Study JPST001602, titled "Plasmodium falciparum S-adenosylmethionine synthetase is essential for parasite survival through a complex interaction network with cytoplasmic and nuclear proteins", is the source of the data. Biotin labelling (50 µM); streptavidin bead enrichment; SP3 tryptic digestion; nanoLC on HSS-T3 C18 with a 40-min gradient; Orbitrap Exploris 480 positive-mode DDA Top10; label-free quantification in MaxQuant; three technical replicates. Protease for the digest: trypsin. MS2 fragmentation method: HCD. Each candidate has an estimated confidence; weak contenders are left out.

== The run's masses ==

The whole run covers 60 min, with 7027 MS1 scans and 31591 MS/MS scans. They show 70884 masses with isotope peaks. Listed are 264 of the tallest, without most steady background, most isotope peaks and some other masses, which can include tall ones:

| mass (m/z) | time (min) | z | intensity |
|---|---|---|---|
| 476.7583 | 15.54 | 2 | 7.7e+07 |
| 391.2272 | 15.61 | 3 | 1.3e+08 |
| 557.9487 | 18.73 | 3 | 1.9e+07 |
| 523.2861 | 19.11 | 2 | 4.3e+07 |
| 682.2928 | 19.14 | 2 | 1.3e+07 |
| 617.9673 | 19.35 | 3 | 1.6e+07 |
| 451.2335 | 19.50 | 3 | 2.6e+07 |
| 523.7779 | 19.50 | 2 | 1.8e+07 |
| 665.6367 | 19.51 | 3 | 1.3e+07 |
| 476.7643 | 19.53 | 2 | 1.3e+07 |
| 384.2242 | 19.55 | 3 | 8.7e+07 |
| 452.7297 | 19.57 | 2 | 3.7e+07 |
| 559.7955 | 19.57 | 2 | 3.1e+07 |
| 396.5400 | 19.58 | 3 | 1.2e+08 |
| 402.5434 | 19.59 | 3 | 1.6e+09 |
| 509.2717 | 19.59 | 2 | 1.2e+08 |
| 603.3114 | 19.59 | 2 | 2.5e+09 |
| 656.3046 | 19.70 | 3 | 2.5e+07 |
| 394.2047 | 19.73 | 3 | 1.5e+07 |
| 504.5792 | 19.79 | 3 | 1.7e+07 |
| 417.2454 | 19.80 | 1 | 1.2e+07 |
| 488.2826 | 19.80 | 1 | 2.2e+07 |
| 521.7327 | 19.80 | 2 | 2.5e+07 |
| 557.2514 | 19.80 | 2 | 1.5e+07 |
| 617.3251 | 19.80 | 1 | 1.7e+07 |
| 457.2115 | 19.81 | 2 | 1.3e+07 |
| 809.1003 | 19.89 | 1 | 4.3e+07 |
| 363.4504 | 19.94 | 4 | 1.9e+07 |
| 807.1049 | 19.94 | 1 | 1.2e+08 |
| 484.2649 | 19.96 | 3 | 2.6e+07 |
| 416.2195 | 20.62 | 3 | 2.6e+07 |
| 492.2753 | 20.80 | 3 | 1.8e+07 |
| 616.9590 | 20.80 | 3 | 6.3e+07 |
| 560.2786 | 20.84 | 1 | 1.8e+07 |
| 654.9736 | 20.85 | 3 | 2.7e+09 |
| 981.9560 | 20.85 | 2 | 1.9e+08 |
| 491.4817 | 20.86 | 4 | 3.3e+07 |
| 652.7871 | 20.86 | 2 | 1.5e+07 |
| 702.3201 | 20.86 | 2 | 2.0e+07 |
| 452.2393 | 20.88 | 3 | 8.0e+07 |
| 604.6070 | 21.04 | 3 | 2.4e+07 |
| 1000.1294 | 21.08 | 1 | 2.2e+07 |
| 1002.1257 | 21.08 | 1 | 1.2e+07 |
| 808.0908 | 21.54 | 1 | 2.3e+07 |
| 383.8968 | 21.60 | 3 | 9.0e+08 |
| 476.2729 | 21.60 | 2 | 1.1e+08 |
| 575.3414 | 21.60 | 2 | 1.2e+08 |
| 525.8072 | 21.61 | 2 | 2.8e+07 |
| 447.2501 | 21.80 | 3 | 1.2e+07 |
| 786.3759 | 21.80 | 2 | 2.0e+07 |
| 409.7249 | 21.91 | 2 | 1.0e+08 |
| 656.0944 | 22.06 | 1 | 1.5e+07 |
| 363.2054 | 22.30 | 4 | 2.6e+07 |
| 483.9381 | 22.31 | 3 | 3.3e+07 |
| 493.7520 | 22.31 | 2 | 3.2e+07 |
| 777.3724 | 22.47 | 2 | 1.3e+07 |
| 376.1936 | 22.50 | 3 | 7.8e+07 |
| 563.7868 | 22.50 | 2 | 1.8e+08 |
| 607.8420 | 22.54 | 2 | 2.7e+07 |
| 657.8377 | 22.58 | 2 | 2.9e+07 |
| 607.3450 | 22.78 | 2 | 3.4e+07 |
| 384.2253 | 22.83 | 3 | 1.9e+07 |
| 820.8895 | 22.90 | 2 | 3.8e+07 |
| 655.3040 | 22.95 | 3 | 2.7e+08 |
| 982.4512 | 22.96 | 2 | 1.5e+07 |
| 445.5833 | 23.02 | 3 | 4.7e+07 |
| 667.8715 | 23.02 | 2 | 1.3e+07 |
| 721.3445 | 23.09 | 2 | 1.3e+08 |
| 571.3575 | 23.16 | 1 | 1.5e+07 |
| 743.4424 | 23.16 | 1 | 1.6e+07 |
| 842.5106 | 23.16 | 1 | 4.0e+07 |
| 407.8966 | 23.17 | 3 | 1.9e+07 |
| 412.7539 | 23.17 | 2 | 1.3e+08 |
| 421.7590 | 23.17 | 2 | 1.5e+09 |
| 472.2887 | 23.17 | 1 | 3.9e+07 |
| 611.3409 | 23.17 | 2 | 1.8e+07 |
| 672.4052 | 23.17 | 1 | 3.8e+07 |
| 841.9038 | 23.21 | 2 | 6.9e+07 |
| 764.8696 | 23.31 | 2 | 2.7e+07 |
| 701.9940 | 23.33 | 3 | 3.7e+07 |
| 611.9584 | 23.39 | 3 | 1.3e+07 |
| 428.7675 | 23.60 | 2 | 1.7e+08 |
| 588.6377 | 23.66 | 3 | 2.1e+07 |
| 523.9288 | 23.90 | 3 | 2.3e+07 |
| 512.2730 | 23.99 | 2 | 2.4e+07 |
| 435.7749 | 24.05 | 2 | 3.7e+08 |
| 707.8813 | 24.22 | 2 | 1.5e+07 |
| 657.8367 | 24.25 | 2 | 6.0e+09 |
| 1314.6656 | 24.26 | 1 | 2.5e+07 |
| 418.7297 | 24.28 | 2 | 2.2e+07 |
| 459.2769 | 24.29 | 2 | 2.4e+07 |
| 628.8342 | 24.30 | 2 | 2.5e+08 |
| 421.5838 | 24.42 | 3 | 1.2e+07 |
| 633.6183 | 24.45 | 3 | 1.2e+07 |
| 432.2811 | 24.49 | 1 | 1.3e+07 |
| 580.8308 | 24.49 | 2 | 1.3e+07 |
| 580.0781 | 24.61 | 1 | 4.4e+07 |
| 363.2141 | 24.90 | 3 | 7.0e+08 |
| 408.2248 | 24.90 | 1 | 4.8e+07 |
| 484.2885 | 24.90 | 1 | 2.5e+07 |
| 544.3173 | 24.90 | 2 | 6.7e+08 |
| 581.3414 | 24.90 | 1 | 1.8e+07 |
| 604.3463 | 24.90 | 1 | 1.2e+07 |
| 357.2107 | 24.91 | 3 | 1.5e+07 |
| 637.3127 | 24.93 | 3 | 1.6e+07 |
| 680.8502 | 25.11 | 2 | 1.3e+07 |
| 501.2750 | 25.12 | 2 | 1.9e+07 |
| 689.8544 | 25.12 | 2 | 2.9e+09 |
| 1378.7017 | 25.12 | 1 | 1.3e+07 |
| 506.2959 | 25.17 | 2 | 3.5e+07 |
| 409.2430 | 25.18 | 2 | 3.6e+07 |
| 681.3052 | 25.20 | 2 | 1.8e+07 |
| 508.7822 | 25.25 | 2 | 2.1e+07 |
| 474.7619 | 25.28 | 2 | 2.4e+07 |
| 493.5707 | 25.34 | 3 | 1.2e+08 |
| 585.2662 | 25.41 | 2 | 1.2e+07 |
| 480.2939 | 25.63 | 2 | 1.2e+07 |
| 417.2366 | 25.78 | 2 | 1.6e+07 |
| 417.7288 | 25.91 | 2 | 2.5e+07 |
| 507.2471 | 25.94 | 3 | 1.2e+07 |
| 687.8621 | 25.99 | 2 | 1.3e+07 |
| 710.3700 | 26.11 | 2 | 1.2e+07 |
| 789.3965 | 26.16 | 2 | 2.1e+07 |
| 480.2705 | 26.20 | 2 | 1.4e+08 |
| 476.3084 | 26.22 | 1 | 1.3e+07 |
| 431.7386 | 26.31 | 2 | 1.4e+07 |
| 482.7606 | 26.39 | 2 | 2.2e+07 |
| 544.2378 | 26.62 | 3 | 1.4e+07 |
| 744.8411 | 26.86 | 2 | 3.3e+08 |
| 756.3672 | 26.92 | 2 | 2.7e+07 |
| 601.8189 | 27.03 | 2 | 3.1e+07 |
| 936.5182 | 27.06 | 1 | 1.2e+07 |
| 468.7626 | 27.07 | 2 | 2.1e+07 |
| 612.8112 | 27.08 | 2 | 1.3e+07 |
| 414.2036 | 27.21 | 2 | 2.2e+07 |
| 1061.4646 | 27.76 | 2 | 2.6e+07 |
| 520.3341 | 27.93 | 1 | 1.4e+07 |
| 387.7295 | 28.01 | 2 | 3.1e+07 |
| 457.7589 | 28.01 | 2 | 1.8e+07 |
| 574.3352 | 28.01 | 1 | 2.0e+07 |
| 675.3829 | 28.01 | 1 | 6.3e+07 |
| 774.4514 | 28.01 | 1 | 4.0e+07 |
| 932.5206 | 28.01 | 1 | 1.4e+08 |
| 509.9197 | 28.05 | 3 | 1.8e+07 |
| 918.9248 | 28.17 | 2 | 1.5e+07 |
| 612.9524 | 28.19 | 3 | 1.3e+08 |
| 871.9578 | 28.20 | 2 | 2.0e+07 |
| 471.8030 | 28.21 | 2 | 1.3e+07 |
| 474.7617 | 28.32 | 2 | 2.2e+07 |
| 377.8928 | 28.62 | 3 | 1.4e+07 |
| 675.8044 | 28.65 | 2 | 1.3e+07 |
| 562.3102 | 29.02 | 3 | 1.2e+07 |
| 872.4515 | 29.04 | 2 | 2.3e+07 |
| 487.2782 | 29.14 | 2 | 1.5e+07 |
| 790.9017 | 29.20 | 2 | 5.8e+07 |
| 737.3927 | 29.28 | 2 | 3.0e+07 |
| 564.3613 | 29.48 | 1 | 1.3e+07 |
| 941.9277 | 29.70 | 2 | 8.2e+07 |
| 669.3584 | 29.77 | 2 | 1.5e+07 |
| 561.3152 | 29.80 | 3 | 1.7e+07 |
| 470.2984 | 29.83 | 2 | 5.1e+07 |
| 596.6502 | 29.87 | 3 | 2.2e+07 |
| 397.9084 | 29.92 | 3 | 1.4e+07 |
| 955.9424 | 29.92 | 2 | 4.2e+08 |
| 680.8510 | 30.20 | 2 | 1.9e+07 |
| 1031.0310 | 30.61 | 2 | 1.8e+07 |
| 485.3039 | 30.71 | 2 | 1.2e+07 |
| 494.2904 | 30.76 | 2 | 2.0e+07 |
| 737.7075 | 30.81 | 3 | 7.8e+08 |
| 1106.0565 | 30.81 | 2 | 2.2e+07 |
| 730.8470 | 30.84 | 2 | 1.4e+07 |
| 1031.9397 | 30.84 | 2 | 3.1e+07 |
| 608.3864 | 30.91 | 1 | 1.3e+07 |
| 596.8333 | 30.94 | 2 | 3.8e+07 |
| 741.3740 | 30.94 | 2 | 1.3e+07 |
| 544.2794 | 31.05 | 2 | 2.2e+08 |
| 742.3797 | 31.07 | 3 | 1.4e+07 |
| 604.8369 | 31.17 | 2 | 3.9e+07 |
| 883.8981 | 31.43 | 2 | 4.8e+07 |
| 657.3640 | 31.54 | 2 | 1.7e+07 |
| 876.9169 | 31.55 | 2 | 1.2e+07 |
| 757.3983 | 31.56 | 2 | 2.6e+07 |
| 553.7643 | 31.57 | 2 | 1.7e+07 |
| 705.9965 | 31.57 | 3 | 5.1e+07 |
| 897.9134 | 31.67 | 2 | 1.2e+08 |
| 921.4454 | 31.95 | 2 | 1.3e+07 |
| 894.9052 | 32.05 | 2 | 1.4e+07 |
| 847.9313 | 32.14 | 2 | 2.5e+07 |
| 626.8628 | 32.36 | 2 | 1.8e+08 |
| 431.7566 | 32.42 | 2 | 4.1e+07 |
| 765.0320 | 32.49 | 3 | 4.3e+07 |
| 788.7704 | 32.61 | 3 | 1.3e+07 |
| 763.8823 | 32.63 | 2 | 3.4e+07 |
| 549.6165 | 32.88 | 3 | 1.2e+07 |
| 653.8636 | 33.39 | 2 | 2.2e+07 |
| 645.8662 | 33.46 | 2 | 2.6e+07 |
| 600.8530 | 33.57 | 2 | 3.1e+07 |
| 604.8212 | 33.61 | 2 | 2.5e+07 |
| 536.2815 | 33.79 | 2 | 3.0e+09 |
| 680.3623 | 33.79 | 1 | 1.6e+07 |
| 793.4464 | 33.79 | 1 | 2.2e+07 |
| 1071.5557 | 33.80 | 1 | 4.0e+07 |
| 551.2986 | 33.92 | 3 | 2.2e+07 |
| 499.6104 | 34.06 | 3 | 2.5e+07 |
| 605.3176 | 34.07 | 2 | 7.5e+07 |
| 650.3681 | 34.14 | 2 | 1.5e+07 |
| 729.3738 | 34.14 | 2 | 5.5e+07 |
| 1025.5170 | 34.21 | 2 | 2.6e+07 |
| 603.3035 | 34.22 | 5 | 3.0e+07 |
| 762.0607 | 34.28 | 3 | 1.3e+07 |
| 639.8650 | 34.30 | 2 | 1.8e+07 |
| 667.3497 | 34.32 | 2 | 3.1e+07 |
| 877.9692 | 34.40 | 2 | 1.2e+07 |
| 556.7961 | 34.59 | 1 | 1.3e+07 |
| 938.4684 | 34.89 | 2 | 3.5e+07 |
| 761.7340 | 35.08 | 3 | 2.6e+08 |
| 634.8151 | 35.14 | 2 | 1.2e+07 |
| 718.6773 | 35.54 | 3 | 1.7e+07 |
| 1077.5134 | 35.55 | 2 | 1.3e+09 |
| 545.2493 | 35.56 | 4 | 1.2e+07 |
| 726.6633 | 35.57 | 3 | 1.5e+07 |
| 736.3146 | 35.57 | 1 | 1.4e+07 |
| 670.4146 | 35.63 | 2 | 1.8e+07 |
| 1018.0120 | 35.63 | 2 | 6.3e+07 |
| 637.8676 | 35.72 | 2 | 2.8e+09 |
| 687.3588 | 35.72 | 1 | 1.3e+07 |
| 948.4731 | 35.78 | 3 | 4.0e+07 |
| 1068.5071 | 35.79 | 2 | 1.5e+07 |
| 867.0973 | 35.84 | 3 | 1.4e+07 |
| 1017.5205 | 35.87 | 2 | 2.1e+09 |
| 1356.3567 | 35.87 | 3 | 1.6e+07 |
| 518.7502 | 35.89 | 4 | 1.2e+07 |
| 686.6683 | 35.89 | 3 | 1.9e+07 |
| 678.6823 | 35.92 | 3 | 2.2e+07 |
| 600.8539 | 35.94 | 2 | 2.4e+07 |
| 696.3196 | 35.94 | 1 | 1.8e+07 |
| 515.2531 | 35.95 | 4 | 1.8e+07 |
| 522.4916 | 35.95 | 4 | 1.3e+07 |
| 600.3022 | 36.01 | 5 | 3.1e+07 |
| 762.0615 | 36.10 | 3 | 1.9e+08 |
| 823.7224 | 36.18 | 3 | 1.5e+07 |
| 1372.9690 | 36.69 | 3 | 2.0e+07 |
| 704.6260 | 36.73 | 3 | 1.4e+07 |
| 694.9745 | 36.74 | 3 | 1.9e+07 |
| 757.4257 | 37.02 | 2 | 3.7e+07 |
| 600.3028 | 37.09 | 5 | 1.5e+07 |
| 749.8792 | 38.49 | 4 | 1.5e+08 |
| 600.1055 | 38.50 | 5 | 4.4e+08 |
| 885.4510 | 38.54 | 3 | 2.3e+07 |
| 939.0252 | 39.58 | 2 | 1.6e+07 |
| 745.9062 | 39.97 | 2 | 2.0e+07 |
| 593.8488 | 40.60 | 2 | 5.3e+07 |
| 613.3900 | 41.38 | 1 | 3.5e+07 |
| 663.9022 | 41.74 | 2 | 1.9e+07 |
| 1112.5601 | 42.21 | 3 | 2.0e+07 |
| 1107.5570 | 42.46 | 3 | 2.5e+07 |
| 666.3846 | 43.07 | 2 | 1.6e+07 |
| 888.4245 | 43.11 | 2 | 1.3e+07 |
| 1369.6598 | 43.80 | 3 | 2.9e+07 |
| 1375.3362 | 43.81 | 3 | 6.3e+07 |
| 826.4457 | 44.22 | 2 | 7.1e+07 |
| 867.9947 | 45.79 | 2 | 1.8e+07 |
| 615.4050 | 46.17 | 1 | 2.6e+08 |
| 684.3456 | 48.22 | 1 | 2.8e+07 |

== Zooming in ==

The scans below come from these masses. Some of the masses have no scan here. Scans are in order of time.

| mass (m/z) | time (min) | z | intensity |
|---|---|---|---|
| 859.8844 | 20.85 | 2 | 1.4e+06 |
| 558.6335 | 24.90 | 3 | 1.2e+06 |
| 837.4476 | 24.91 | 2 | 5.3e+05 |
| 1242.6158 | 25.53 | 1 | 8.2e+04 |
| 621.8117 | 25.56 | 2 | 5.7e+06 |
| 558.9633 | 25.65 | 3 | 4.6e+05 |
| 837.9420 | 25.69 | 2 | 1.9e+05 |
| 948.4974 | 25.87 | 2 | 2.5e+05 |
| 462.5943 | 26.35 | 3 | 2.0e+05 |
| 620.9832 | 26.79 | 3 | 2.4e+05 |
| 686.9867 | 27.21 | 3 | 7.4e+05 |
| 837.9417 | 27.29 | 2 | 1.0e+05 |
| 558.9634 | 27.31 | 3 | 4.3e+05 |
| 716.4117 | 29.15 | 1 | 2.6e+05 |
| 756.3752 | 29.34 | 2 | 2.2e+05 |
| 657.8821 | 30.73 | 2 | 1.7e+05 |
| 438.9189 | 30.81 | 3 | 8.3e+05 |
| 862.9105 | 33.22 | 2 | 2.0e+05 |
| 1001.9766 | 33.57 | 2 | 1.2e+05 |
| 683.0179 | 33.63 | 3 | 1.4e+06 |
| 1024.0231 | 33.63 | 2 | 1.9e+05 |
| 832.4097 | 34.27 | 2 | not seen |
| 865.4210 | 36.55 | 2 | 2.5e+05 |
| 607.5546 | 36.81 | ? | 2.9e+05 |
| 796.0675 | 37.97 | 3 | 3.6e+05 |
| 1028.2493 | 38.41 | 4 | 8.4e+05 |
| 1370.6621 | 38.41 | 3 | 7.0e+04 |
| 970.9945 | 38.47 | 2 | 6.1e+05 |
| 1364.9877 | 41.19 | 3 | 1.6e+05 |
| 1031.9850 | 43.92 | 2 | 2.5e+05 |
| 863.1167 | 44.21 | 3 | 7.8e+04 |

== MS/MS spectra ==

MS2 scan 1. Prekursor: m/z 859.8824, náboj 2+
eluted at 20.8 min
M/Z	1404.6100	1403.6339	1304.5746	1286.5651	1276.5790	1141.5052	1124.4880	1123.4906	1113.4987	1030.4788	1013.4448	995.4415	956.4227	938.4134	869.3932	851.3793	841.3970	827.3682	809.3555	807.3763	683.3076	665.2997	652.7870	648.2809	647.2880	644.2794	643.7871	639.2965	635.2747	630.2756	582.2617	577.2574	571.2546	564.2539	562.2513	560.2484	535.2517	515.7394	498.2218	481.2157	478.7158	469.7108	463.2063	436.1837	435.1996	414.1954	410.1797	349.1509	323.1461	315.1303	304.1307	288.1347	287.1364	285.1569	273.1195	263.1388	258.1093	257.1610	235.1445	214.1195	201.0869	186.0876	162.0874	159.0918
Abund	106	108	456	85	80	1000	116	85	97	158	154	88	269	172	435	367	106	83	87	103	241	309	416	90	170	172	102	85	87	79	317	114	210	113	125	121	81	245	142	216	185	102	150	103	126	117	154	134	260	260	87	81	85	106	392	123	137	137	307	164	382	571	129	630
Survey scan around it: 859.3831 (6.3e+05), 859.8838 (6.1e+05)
Likeliest peptide: no peptide assigned

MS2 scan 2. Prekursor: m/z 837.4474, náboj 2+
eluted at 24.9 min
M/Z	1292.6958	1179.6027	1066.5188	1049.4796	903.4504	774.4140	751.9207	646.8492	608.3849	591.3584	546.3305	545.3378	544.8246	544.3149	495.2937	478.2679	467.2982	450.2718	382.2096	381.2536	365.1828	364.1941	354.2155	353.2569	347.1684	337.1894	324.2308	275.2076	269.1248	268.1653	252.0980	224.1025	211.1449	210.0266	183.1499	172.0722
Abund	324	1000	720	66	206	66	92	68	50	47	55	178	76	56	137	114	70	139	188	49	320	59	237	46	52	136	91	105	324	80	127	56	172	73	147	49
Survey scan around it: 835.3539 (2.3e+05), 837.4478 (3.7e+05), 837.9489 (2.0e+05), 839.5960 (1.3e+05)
Likeliest peptide: NGPLIIYENDNGVKK (0.99)
Ion assignments: y2 = 275.2076; y5 = 545.3378; y7 = 774.4140; y8 = 903.4504; y9 = 1066.5188; y10 = 1179.6027; y11 = 1292.6958; y11^2 = 646.8492; y13^2 = 751.9207; b2 = 172.0722; b3 = 269.1248; b4 = 382.2096; b5 = 495.2937; b6 = 608.3849; y9-NH3 = 1049.4796; b3-NH3 = 252.0980; b4-H2O = 364.1941; b4-NH3 = 365.1828; b5-NH3 = 478.2679; b6-NH3 = 591.3584; a4 = 354.2155; a5 = 467.2982; internal PL-CO = 183.1499; internal PL = 211.1449; internal GPL = 268.1653; internal PLI = 324.2308; internal GPLI = 381.2536

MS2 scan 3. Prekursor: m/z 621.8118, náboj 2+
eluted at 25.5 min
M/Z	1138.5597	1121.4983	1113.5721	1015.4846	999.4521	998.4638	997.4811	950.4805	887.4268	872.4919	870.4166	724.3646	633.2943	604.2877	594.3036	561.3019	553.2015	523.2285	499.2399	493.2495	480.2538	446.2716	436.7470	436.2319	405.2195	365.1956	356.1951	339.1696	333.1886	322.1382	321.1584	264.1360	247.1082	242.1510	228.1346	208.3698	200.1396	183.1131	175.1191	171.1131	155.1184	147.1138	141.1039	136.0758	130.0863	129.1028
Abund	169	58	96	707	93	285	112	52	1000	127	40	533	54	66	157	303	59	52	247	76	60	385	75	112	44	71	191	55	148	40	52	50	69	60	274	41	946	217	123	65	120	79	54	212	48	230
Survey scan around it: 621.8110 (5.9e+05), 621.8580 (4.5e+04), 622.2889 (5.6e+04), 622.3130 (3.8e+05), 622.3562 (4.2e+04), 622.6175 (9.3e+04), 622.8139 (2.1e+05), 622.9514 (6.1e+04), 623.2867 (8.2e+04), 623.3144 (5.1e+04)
Likeliest peptide: NLQYYDLSAR (0.99)
Ion assignments: y1 = 175.1191; y3 = 333.1886; y4 = 446.2716; y5 = 561.3019; y6 = 724.3646; y7 = 887.4268; y8 = 1015.4846; b2 = 228.1346; b3 = 356.1951; y8-NH3 = 998.4638; y8-H2O^2 = 499.2399; b3-NH3 = 339.1696; a2 = 200.1396; internal LQ = 242.1510; imm(Y) = 136.0758

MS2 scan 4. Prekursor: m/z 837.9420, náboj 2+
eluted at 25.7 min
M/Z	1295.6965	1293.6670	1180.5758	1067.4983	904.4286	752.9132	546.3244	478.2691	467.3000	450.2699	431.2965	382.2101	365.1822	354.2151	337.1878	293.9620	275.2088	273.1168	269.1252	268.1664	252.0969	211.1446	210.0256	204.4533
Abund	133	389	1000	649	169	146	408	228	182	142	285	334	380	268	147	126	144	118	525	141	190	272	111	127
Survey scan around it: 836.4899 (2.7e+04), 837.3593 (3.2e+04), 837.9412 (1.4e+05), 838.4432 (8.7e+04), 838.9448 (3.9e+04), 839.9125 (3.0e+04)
Compared with scan 2, the neutral mass is about 0.99 Da heavier. Shared peaks include scan 2's b3, b4 and y2. Shifted by that mass: scan 2's y5 to 546.3244, y8 to 904.4286, y9 to 1067.4983, y10 to 1180.5758, y11 to 1293.6670.
Likeliest peptide: NGPLIIYENDN(deam)GVKK (0.98)
Ion assignments: y2 = 275.2088; y4 = 431.2965; y5 = 546.3244; y8 = 904.4286; y9 = 1067.4983; y10 = 1180.5758; y11 = 1293.6670; b3 = 269.1252; b4 = 382.2101; b3-NH3 = 252.0969; b4-NH3 = 365.1822; b5-NH3 = 478.2691; a4 = 354.2151; internal PL = 211.1446; internal GPL = 268.1664

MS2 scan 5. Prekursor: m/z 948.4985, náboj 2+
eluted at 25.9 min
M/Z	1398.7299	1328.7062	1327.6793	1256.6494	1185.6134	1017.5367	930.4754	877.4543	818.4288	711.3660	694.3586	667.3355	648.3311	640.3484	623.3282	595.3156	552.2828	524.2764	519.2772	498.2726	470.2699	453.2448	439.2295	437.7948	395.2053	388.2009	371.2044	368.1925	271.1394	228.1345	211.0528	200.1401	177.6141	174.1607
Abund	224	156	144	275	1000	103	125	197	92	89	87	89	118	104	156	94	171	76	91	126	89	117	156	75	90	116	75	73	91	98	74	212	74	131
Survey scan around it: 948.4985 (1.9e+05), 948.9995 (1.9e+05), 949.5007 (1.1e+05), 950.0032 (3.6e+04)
Likeliest peptide: NIGGGVAAAPAGAAAVETAEAK (0.90)
Ion assignments: y5 = 519.2772; y6 = 648.3311; y8 = 818.4288; y11 = 1017.5367; y13 = 1185.6134; y14 = 1256.6494; y15 = 1327.6793; y16 = 1398.7299; b2 = 228.1345; b6 = 498.2726; b8 = 640.3484; b9 = 711.3660; b7-NH3 = 552.2828; b9-NH3 = 694.3586; a2 = 200.1401; a6 = 470.2699; internal GGGV = 271.1394; internal PAGAA = 368.1925; internal PAGAAA = 439.2295

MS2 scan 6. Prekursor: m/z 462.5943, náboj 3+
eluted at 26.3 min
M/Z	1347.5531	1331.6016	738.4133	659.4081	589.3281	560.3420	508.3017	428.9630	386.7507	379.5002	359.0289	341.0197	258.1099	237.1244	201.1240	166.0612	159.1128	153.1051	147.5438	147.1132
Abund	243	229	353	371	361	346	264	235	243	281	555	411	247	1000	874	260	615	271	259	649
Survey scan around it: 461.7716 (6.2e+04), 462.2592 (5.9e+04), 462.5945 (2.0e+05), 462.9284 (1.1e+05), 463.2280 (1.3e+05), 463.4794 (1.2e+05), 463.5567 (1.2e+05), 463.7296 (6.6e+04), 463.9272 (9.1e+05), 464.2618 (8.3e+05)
Likeliest peptide: AADIGADLVGKVEK (0.90)
Ion assignments: y1 = 147.1132; y5 = 560.3420; y6 = 659.4081; y7^2 = 386.7507; b3 = 258.1099

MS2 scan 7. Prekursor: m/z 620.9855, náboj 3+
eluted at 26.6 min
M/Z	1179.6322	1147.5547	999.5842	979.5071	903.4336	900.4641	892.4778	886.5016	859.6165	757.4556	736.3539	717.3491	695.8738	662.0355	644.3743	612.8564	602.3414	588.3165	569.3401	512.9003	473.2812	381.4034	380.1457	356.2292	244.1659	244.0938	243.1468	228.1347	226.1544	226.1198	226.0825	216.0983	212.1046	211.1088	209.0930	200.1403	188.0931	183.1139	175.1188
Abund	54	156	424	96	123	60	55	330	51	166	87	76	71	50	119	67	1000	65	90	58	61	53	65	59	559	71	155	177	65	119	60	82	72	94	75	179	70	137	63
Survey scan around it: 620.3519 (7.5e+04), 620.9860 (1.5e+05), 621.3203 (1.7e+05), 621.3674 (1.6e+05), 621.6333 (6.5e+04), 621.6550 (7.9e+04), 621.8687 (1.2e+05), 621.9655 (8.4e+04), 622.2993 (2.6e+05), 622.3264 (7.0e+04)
Likeliest peptide: LNENPNSISEYIKDPK (0.90)
Ion assignments: y2 = 244.1659; y7 = 892.4778; y8 = 979.5071; y10 = 1179.6322; y12^2 = 695.8738; b2 = 228.1347; y2-H2O = 226.1544; b2-NH3 = 211.1088; a2 = 200.1403; internal SEY = 380.1457
Probable second peptide in the scan: NKLEILEQVR (2+, m/z 621.37): y1 = 175.1188; b2 = 243.1468; b3 = 356.2292; y5 = 644.3743; y6 = 757.4556; y7 = 886.5016; y8 = 999.5842

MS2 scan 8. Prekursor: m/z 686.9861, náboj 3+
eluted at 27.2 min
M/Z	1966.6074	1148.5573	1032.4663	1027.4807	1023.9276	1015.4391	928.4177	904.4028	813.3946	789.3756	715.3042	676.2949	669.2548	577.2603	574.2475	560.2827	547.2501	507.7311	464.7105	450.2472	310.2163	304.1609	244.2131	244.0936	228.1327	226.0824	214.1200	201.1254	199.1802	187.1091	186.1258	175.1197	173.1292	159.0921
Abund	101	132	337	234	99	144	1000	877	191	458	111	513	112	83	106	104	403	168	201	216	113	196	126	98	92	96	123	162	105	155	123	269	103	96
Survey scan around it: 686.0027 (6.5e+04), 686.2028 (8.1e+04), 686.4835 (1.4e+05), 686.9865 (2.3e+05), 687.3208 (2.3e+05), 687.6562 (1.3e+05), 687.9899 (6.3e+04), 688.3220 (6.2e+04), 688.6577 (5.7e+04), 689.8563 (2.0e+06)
Likeliest peptide: VNVHSFEDVQDLENEER (0.99)
Ion assignments: y1 = 175.1197; y2 = 304.1609; y4 = 547.2501; y5 = 676.2949; y6 = 789.3756; y7 = 904.4028; y8 = 1032.4663; b2 = 214.1200; b4 = 450.2472; b7 = 813.3946; b8 = 928.4177; b8^2 = 464.7105; b9 = 1027.4807; y8-NH3 = 1015.4391; y8-H2O^2 = 507.7311; a2 = 186.1258; internal VQ = 228.1327; internal QD = 244.0936

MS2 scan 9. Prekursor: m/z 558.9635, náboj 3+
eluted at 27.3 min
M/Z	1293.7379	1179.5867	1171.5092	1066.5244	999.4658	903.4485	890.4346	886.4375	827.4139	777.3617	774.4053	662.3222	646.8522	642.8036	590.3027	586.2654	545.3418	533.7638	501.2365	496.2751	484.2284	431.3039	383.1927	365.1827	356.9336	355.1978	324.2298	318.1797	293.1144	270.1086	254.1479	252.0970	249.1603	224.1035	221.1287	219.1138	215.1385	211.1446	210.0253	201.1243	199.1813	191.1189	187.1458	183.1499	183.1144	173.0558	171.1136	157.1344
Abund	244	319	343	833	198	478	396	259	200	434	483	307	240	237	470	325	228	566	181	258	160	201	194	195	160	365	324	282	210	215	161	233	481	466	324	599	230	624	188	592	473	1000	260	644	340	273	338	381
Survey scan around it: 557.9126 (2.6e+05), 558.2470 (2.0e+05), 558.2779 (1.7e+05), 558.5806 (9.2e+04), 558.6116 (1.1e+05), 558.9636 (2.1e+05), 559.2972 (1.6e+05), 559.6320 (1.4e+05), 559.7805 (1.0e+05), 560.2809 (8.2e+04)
Against scan 2, the neutral mass is about 0.99 Da heavier. The peaks in common include scan 2's y5, y7, y8, y9, y10 and y11^2. Moved by the same mass: scan 2's b2 to 173.0558, b3 to 270.1086, b4 to 383.1927, b5 to 496.2751.
Likeliest peptide: N(deam)GPLIIYENDNGVKK (0.98)
Ion assignments: y4 = 431.3039; y5 = 545.3418; y7 = 774.4053; y8 = 903.4485; y9 = 1066.5244; y9^2 = 533.7638; y10 = 1179.5867; y10^2 = 590.3027; y11^2 = 646.8522; b2 = 173.0558; b3 = 270.1086; b4 = 383.1927; b5 = 496.2751; y8-NH3 = 886.4375; b3-H2O = 252.0970; b4-H2O = 365.1827; a4 = 355.1978; internal PLI = 324.2298

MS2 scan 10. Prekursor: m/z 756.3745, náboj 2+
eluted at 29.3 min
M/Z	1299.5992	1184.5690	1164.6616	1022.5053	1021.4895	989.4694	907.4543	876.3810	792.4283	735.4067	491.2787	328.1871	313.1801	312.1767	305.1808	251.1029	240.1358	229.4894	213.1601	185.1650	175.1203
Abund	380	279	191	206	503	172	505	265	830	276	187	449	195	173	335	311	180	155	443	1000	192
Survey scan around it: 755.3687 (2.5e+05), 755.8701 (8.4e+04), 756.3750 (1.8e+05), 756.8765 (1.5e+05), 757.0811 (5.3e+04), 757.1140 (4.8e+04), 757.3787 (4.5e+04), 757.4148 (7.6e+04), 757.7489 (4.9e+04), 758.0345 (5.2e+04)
Likeliest peptide: VLDYNN(deam)GPFSVGTK (0.99)
Ion assignments: y3 = 305.1808; y5 = 491.2787; y7 = 735.4067; y8 = 792.4283; y9 = 907.4543; y10 = 1021.4895; y11 = 1184.5690; y12 = 1299.5992; b2 = 213.1601; b3 = 328.1871; a2 = 185.1650

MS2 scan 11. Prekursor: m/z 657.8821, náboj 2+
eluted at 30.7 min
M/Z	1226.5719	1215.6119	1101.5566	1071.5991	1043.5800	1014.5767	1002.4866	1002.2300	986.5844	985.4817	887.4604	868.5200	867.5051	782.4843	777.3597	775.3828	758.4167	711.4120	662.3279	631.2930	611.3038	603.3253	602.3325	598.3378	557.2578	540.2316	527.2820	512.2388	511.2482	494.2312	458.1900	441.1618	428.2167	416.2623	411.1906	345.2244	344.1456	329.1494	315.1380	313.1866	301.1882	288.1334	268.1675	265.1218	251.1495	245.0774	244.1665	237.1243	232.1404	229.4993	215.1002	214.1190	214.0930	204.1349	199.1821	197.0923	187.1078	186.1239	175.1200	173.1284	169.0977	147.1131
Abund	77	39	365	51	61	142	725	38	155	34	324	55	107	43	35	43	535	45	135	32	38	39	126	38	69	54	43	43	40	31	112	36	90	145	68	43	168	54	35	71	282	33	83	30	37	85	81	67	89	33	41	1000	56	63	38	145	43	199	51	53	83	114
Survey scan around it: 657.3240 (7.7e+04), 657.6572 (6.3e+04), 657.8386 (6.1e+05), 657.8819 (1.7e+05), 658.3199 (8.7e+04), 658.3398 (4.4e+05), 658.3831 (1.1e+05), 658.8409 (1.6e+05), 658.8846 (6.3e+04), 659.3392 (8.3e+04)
Likeliest peptide: RGDIVGIVGFPGK (0.90)
Ion assignments: y1 = 147.1131; y2 = 204.1349; y3 = 301.1882; b6 = 598.3378; b7 = 711.4120; b9 = 867.5051; b10 = 1014.5767; y2-H2O = 186.1239; y2-NH3 = 187.1078; a10 = 986.5844
Probable second peptide in the scan: VNVDEVGGEALGR (2+, m/z 657.84): y1 = 175.1200; b2 = 214.1190; y2 = 232.1404; b3 = 313.1866; y3 = 345.2244; y4 = 416.2623; b4 = 428.2167; b5 = 557.2578; y8 = 758.4167; y9 = 887.4604; y10 = 1002.4866; y11 = 1101.5566

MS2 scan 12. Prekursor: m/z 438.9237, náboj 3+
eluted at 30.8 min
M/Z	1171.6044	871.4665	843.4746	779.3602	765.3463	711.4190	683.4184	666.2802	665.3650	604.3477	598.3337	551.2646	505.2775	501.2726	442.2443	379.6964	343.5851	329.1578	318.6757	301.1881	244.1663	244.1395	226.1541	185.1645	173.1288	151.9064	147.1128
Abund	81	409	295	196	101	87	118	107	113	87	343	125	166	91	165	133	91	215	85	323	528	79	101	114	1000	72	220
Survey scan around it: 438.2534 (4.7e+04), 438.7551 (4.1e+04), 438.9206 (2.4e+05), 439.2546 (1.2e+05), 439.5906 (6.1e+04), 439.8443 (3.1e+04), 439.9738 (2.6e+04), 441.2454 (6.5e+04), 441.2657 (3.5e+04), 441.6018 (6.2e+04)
The same neutral mass as scan 11, at another charge and at about the same time. Shared peaks include scan 11's b6, b7, y1 and y3.
Likeliest peptide: RGDIVGIVGFPGK (0.98)
Ion assignments: y1 = 147.1128; y3 = 301.1881; y5 = 505.2775; y6 = 604.3477; b3 = 329.1578; b4 = 442.2443; b6 = 598.3337; b7 = 711.4190; a7 = 683.4184

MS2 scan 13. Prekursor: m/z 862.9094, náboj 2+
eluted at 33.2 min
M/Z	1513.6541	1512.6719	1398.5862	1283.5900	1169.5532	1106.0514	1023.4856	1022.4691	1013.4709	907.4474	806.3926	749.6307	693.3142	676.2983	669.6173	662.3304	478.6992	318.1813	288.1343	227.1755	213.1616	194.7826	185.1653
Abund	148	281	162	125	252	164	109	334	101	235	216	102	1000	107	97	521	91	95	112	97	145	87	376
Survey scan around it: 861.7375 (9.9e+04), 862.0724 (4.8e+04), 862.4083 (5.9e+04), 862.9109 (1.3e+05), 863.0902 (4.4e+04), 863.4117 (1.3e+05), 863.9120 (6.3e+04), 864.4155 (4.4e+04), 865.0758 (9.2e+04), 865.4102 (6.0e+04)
Likeliest peptide: VINDNFDTLPFC(cam)NR (0.99)
Ion assignments: y5 = 693.3142; y6 = 806.3926; y7 = 907.4474; y8 = 1022.4691; y9 = 1169.5532; y10 = 1283.5900; y11 = 1398.5862; y12 = 1512.6719; b2 = 213.1616; y5-NH3 = 676.2983; a2 = 185.1653

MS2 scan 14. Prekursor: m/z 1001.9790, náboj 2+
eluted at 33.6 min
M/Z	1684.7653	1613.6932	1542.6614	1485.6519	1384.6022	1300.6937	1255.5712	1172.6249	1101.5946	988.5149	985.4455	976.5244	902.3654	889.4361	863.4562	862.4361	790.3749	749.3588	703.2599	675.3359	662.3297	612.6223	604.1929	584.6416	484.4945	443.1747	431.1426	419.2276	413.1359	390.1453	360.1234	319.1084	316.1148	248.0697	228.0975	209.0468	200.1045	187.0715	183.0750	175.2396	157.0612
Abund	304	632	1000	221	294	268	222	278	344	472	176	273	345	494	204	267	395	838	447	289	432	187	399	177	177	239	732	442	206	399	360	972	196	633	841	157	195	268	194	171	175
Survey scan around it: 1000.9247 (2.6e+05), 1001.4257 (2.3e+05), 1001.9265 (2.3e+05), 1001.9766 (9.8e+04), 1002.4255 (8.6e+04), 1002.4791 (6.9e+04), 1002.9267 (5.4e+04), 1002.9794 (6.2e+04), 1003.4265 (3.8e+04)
Likeliest peptide: (ac)-MGEEDVQALVVDNGSGNVK (0.99)
Ion assignments: y7 = 675.3359; y8 = 790.3749; y9 = 889.4361; y10 = 988.5149; y11 = 1101.5946; y12 = 1172.6249; y13 = 1300.6937; b3 = 360.1234; b5 = 604.1929; b6 = 703.2599; b8 = 902.3654; internal GEE = 316.1148; internal GEED = 431.1426

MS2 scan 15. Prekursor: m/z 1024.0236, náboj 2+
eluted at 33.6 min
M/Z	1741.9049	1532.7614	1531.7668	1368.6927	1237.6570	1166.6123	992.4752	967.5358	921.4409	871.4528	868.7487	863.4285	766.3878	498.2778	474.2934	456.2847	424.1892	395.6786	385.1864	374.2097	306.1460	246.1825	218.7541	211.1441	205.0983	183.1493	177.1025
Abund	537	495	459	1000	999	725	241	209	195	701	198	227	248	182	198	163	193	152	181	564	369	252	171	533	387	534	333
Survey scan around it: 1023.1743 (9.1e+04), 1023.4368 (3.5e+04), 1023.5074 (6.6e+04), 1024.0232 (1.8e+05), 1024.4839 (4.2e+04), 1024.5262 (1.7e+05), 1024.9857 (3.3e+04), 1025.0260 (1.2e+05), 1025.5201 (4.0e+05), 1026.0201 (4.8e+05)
Likeliest peptide: GFTPLYMAAQENHLEVVK (0.99)
Ion assignments: y2 = 246.1825; y4 = 474.2934; y8 = 967.5358; y10 = 1166.6123; y11 = 1237.6570; y12 = 1368.6927; y13 = 1531.7668; y13^2 = 766.3878; y15 = 1741.9049; y15^2 = 871.4528; b2 = 205.0983; b3 = 306.1460; y4-H2O = 456.2847; b4-H2O = 385.1864; b5-H2O = 498.2778; a2 = 177.1025; internal PL-CO = 183.1493; internal PL = 211.1441; internal PLY = 374.2097; y13 isotope = 1532.7614

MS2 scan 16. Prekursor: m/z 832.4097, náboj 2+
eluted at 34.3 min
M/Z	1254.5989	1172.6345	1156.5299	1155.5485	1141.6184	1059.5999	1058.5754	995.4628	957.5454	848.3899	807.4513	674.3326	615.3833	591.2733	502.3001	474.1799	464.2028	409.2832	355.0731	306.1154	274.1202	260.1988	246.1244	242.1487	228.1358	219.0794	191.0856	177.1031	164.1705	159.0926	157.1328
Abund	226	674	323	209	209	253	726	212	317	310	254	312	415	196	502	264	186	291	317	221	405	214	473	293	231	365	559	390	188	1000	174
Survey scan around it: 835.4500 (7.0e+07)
Likeliest peptide: SMSWNTDNLINQIK (0.99)
Ion assignments: y2 = 260.1988; y4 = 502.3001; y5 = 615.3833; y8 = 957.5454; y9 = 1058.5754; y10 = 1172.6345; b2 = 219.0794; b3 = 306.1154; b4-H2O = 474.1799; a2 = 191.0856; internal NL = 228.1358; internal QI = 242.1487; internal SW-CO = 246.1244; internal SW = 274.1202; imm(W) = 159.0926

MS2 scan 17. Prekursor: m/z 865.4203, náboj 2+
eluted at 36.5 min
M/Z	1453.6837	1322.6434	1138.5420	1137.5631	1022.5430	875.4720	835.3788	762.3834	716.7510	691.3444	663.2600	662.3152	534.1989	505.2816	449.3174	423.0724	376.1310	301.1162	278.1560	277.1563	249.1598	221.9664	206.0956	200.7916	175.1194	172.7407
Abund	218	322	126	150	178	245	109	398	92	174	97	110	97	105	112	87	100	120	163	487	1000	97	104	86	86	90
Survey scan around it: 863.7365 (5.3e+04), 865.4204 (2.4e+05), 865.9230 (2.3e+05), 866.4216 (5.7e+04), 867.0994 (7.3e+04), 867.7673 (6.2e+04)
Likeliest peptide: YIMGQDFIAADNIMK (0.99)
Ion assignments: y2 = 278.1560; y4 = 505.2816; y6 = 691.3444; y7 = 762.3834; y8 = 875.4720; y9 = 1022.5430; y10 = 1137.5631; y12 = 1322.6434; y13 = 1453.6837; b2 = 277.1563; a2 = 249.1598; internal GQD = 301.1162

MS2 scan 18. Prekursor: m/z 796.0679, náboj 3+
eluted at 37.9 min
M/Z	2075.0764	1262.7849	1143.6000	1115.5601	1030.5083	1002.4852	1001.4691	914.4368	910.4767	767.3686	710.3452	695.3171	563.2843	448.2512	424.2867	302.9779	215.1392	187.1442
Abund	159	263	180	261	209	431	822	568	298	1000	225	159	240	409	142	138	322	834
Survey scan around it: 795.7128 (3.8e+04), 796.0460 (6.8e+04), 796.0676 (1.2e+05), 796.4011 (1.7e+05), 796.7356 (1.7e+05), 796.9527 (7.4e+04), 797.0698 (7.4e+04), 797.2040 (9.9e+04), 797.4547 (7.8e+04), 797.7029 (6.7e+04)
Likeliest peptide: TIDGDLKSEAIEISFGFDTATR (0.90)
Ion assignments: y4 = 448.2512; y5 = 563.2843; y6 = 710.3452; y7 = 767.3686; y8 = 914.4368; y9 = 1001.4691; b2 = 215.1392; b10 = 1030.5083; b11 = 1143.6000; a2 = 187.1442

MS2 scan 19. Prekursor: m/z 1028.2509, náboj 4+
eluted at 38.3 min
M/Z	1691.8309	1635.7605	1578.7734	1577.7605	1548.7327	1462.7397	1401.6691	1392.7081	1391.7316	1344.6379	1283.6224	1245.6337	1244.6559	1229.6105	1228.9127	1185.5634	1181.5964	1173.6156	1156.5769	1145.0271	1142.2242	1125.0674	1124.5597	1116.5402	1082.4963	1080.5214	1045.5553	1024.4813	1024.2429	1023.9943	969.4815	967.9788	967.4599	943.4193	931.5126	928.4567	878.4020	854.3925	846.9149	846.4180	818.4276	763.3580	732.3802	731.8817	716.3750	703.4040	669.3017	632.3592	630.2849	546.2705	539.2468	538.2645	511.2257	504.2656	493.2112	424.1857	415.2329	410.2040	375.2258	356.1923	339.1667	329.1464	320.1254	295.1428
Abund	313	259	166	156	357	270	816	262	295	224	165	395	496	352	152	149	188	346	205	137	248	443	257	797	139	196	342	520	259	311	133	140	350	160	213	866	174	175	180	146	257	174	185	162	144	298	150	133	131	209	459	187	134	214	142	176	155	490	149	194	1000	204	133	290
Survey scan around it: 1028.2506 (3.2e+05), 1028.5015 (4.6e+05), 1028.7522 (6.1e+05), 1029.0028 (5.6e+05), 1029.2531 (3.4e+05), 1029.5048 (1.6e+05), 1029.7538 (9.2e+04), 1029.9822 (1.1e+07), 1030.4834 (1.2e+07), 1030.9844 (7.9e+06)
Likeliest peptide: QVQAEMGQIDSDKDGFISLNELNDAFAQNLDAKEVEK (0.99)
Ion assignments: y3 = 375.2258; y4 = 504.2656; y5 = 632.3592; y6 = 703.4040; y7 = 818.4276; y8 = 931.5126; y9 = 1045.5553; y10 = 1173.6156; y11 = 1244.6559; y12 = 1391.7316; y13 = 1462.7397; y13^2 = 731.8817; y14 = 1577.7605; y15 = 1691.8309; y15^2 = 846.4180; y17^2 = 967.4599; y18^2 = 1024.4813; y20^2 = 1124.5597; y32^3 = 1185.5634; b3 = 356.1923; y10-NH3 = 1156.5769; y22-H2O^2 = 1245.6337; b3-NH3 = 339.1667; b4-NH3 = 410.2040; b5-H2O = 538.2645; b5-NH3 = 539.2468; b6-H2O = 669.3017; b8-H2O = 854.3925; b10-H2O = 1082.4963; b21-NH3^2 = 1145.0271; prec-NH3^4 = 1023.9943; internal DGF = 320.1254; internal QAE = 329.1464; y13^2 isotope = 732.3802; y15^2 isotope = 846.9149; prec-NH3^4 isotope = 1024.2429; y20^2 isotope = 1125.0674; y14 isotope = 1578.7734

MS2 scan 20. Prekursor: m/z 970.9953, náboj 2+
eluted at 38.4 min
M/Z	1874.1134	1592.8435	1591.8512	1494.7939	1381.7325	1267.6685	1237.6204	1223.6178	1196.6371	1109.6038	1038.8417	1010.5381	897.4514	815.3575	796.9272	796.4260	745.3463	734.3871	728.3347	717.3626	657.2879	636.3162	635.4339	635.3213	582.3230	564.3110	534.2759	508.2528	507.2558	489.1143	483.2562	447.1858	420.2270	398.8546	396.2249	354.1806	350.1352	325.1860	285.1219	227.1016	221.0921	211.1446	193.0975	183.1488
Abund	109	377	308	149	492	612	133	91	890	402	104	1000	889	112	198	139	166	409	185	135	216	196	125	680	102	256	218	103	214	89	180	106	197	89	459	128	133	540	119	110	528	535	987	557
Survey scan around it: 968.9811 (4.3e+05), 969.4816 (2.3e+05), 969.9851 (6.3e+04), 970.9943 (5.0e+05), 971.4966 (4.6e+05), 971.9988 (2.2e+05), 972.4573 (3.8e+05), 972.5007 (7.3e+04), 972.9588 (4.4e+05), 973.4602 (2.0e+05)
Likeliest peptide: GYEPLNASVLYVTNC(cam)LK (0.99)
Ion assignments: y3 = 420.2270; y4 = 534.2759; y5 = 635.3213; y6 = 734.3871; y7 = 897.4514; y8 = 1010.5381; y9 = 1109.6038; y10 = 1196.6371; y11 = 1267.6685; y12 = 1381.7325; y13 = 1494.7939; y14 = 1591.8512; y14^2 = 796.4260; b2 = 221.0921; b3 = 350.1352; b4 = 447.1858; b7 = 745.3463; y6-NH3 = 717.3626; b6-NH3 = 657.2879; b7-NH3 = 728.3347; b8-NH3 = 815.3575; a2 = 193.0975; internal PL-CO = 183.1488; internal PL = 211.1446; internal EP = 227.1016; internal PLN = 325.1860; internal PLNA = 396.2249; internal PLNAS = 483.2562; internal PLNASV = 582.3230; y14^2 isotope = 796.9272; y14 isotope = 1592.8435

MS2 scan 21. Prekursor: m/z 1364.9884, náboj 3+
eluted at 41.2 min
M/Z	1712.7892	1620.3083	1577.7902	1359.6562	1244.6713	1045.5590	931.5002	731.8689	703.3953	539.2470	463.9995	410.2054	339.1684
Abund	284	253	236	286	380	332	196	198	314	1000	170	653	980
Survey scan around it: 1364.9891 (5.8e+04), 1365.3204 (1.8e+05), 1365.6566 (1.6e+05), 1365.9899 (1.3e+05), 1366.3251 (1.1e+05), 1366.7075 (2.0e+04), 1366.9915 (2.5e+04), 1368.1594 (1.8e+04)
Against scan 19, the neutral mass is about 17.03 Da lighter. The peaks in common include that scan's y6, y8, y9, y11 and y14. Shifted by that mass: scan 19's b3 to 339.1684.
Likeliest peptide: (pyro)-QVQAEMGQIDSDKDGFISLNELNDAFAQNLDAKEVEK (0.90)
Ion assignments: y6 = 703.3953; y8 = 931.5002; y9 = 1045.5590; y11 = 1244.6713; y14 = 1577.7902; b3 = 339.1684; b4 = 410.2054; b5 = 539.2470

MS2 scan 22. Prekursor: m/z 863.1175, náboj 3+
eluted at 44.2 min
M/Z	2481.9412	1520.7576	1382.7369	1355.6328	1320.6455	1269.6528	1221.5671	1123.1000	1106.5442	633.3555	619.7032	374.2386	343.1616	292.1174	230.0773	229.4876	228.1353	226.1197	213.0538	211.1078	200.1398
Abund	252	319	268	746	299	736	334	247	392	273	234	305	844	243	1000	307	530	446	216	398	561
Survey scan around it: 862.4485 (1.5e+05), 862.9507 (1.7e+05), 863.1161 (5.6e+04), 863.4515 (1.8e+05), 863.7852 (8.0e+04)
Likeliest peptide: NLDPQISSLVSLVDNMDITQEKK (0.90)
Ion assignments: y5 = 633.3555; y9 = 1106.5442; y10 = 1221.5671; y11 = 1320.6455; y13 = 1520.7576; y20^2 = 1123.1000; b2 = 228.1353; b3 = 343.1616; b2-NH3 = 211.1078; a2 = 200.1398; internal PQ = 226.1197; internal DN = 230.0773

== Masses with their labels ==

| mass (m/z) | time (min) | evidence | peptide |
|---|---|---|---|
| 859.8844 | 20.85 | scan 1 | not assigned |
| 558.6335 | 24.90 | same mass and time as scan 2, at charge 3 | NGPLIIYENDNGVKK |
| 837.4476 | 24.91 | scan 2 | NGPLIIYENDNGVKK |
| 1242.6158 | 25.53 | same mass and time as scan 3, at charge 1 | NLQYYDLSAR |
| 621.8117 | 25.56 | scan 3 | NLQYYDLSAR |
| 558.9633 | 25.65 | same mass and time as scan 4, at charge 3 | NGPLIIYENDN(deam)GVKK |
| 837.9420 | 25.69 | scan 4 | NGPLIIYENDN(deam)GVKK |
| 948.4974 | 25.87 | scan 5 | NIGGGVAAAPAGAAAVETAEAK |
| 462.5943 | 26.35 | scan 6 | AADIGADLVGKVEK |
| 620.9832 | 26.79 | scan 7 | LNENPNSISEYIKDPK |
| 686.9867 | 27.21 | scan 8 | VNVHSFEDVQDLENEER |
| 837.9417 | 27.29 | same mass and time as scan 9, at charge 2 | N(deam)GPLIIYENDNGVKK |
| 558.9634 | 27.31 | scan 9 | N(deam)GPLIIYENDNGVKK |
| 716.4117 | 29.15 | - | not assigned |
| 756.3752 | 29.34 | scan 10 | VLDYNN(deam)GPFSVGTK |
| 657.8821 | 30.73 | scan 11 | RGDIVGIVGFPGK |
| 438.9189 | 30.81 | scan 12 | RGDIVGIVGFPGK |
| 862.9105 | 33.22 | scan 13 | VINDNFDTLPFC(cam)NR |
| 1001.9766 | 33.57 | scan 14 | (ac)-MGEEDVQALVVDNGSGNVK |
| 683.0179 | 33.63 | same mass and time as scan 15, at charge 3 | GFTPLYMAAQENHLEVVK |
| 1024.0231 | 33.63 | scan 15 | GFTPLYMAAQENHLEVVK |
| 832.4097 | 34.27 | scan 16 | SMSWNTDNLINQIK |
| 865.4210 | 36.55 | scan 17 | YIMGQDFIAADNIMK |
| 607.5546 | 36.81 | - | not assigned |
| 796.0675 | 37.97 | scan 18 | TIDGDLKSEAIEISFGFDTATR |
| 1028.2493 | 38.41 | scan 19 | QVQAEMGQIDSDKDGFISLNELNDAFAQNLDAKEVEK |
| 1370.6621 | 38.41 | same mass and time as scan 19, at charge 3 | QVQAEMGQIDSDKDGFISLNELNDAFAQNLDAKEVEK |
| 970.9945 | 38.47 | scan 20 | GYEPLNASVLYVTNC(cam)LK |
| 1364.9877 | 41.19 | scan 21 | (pyro)-QVQAEMGQIDSDKDGFISLNELNDAFAQNLDAKEVEK |
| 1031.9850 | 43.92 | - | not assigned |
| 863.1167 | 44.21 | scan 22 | NLDPQISSLVSLVDNMDITQEKK |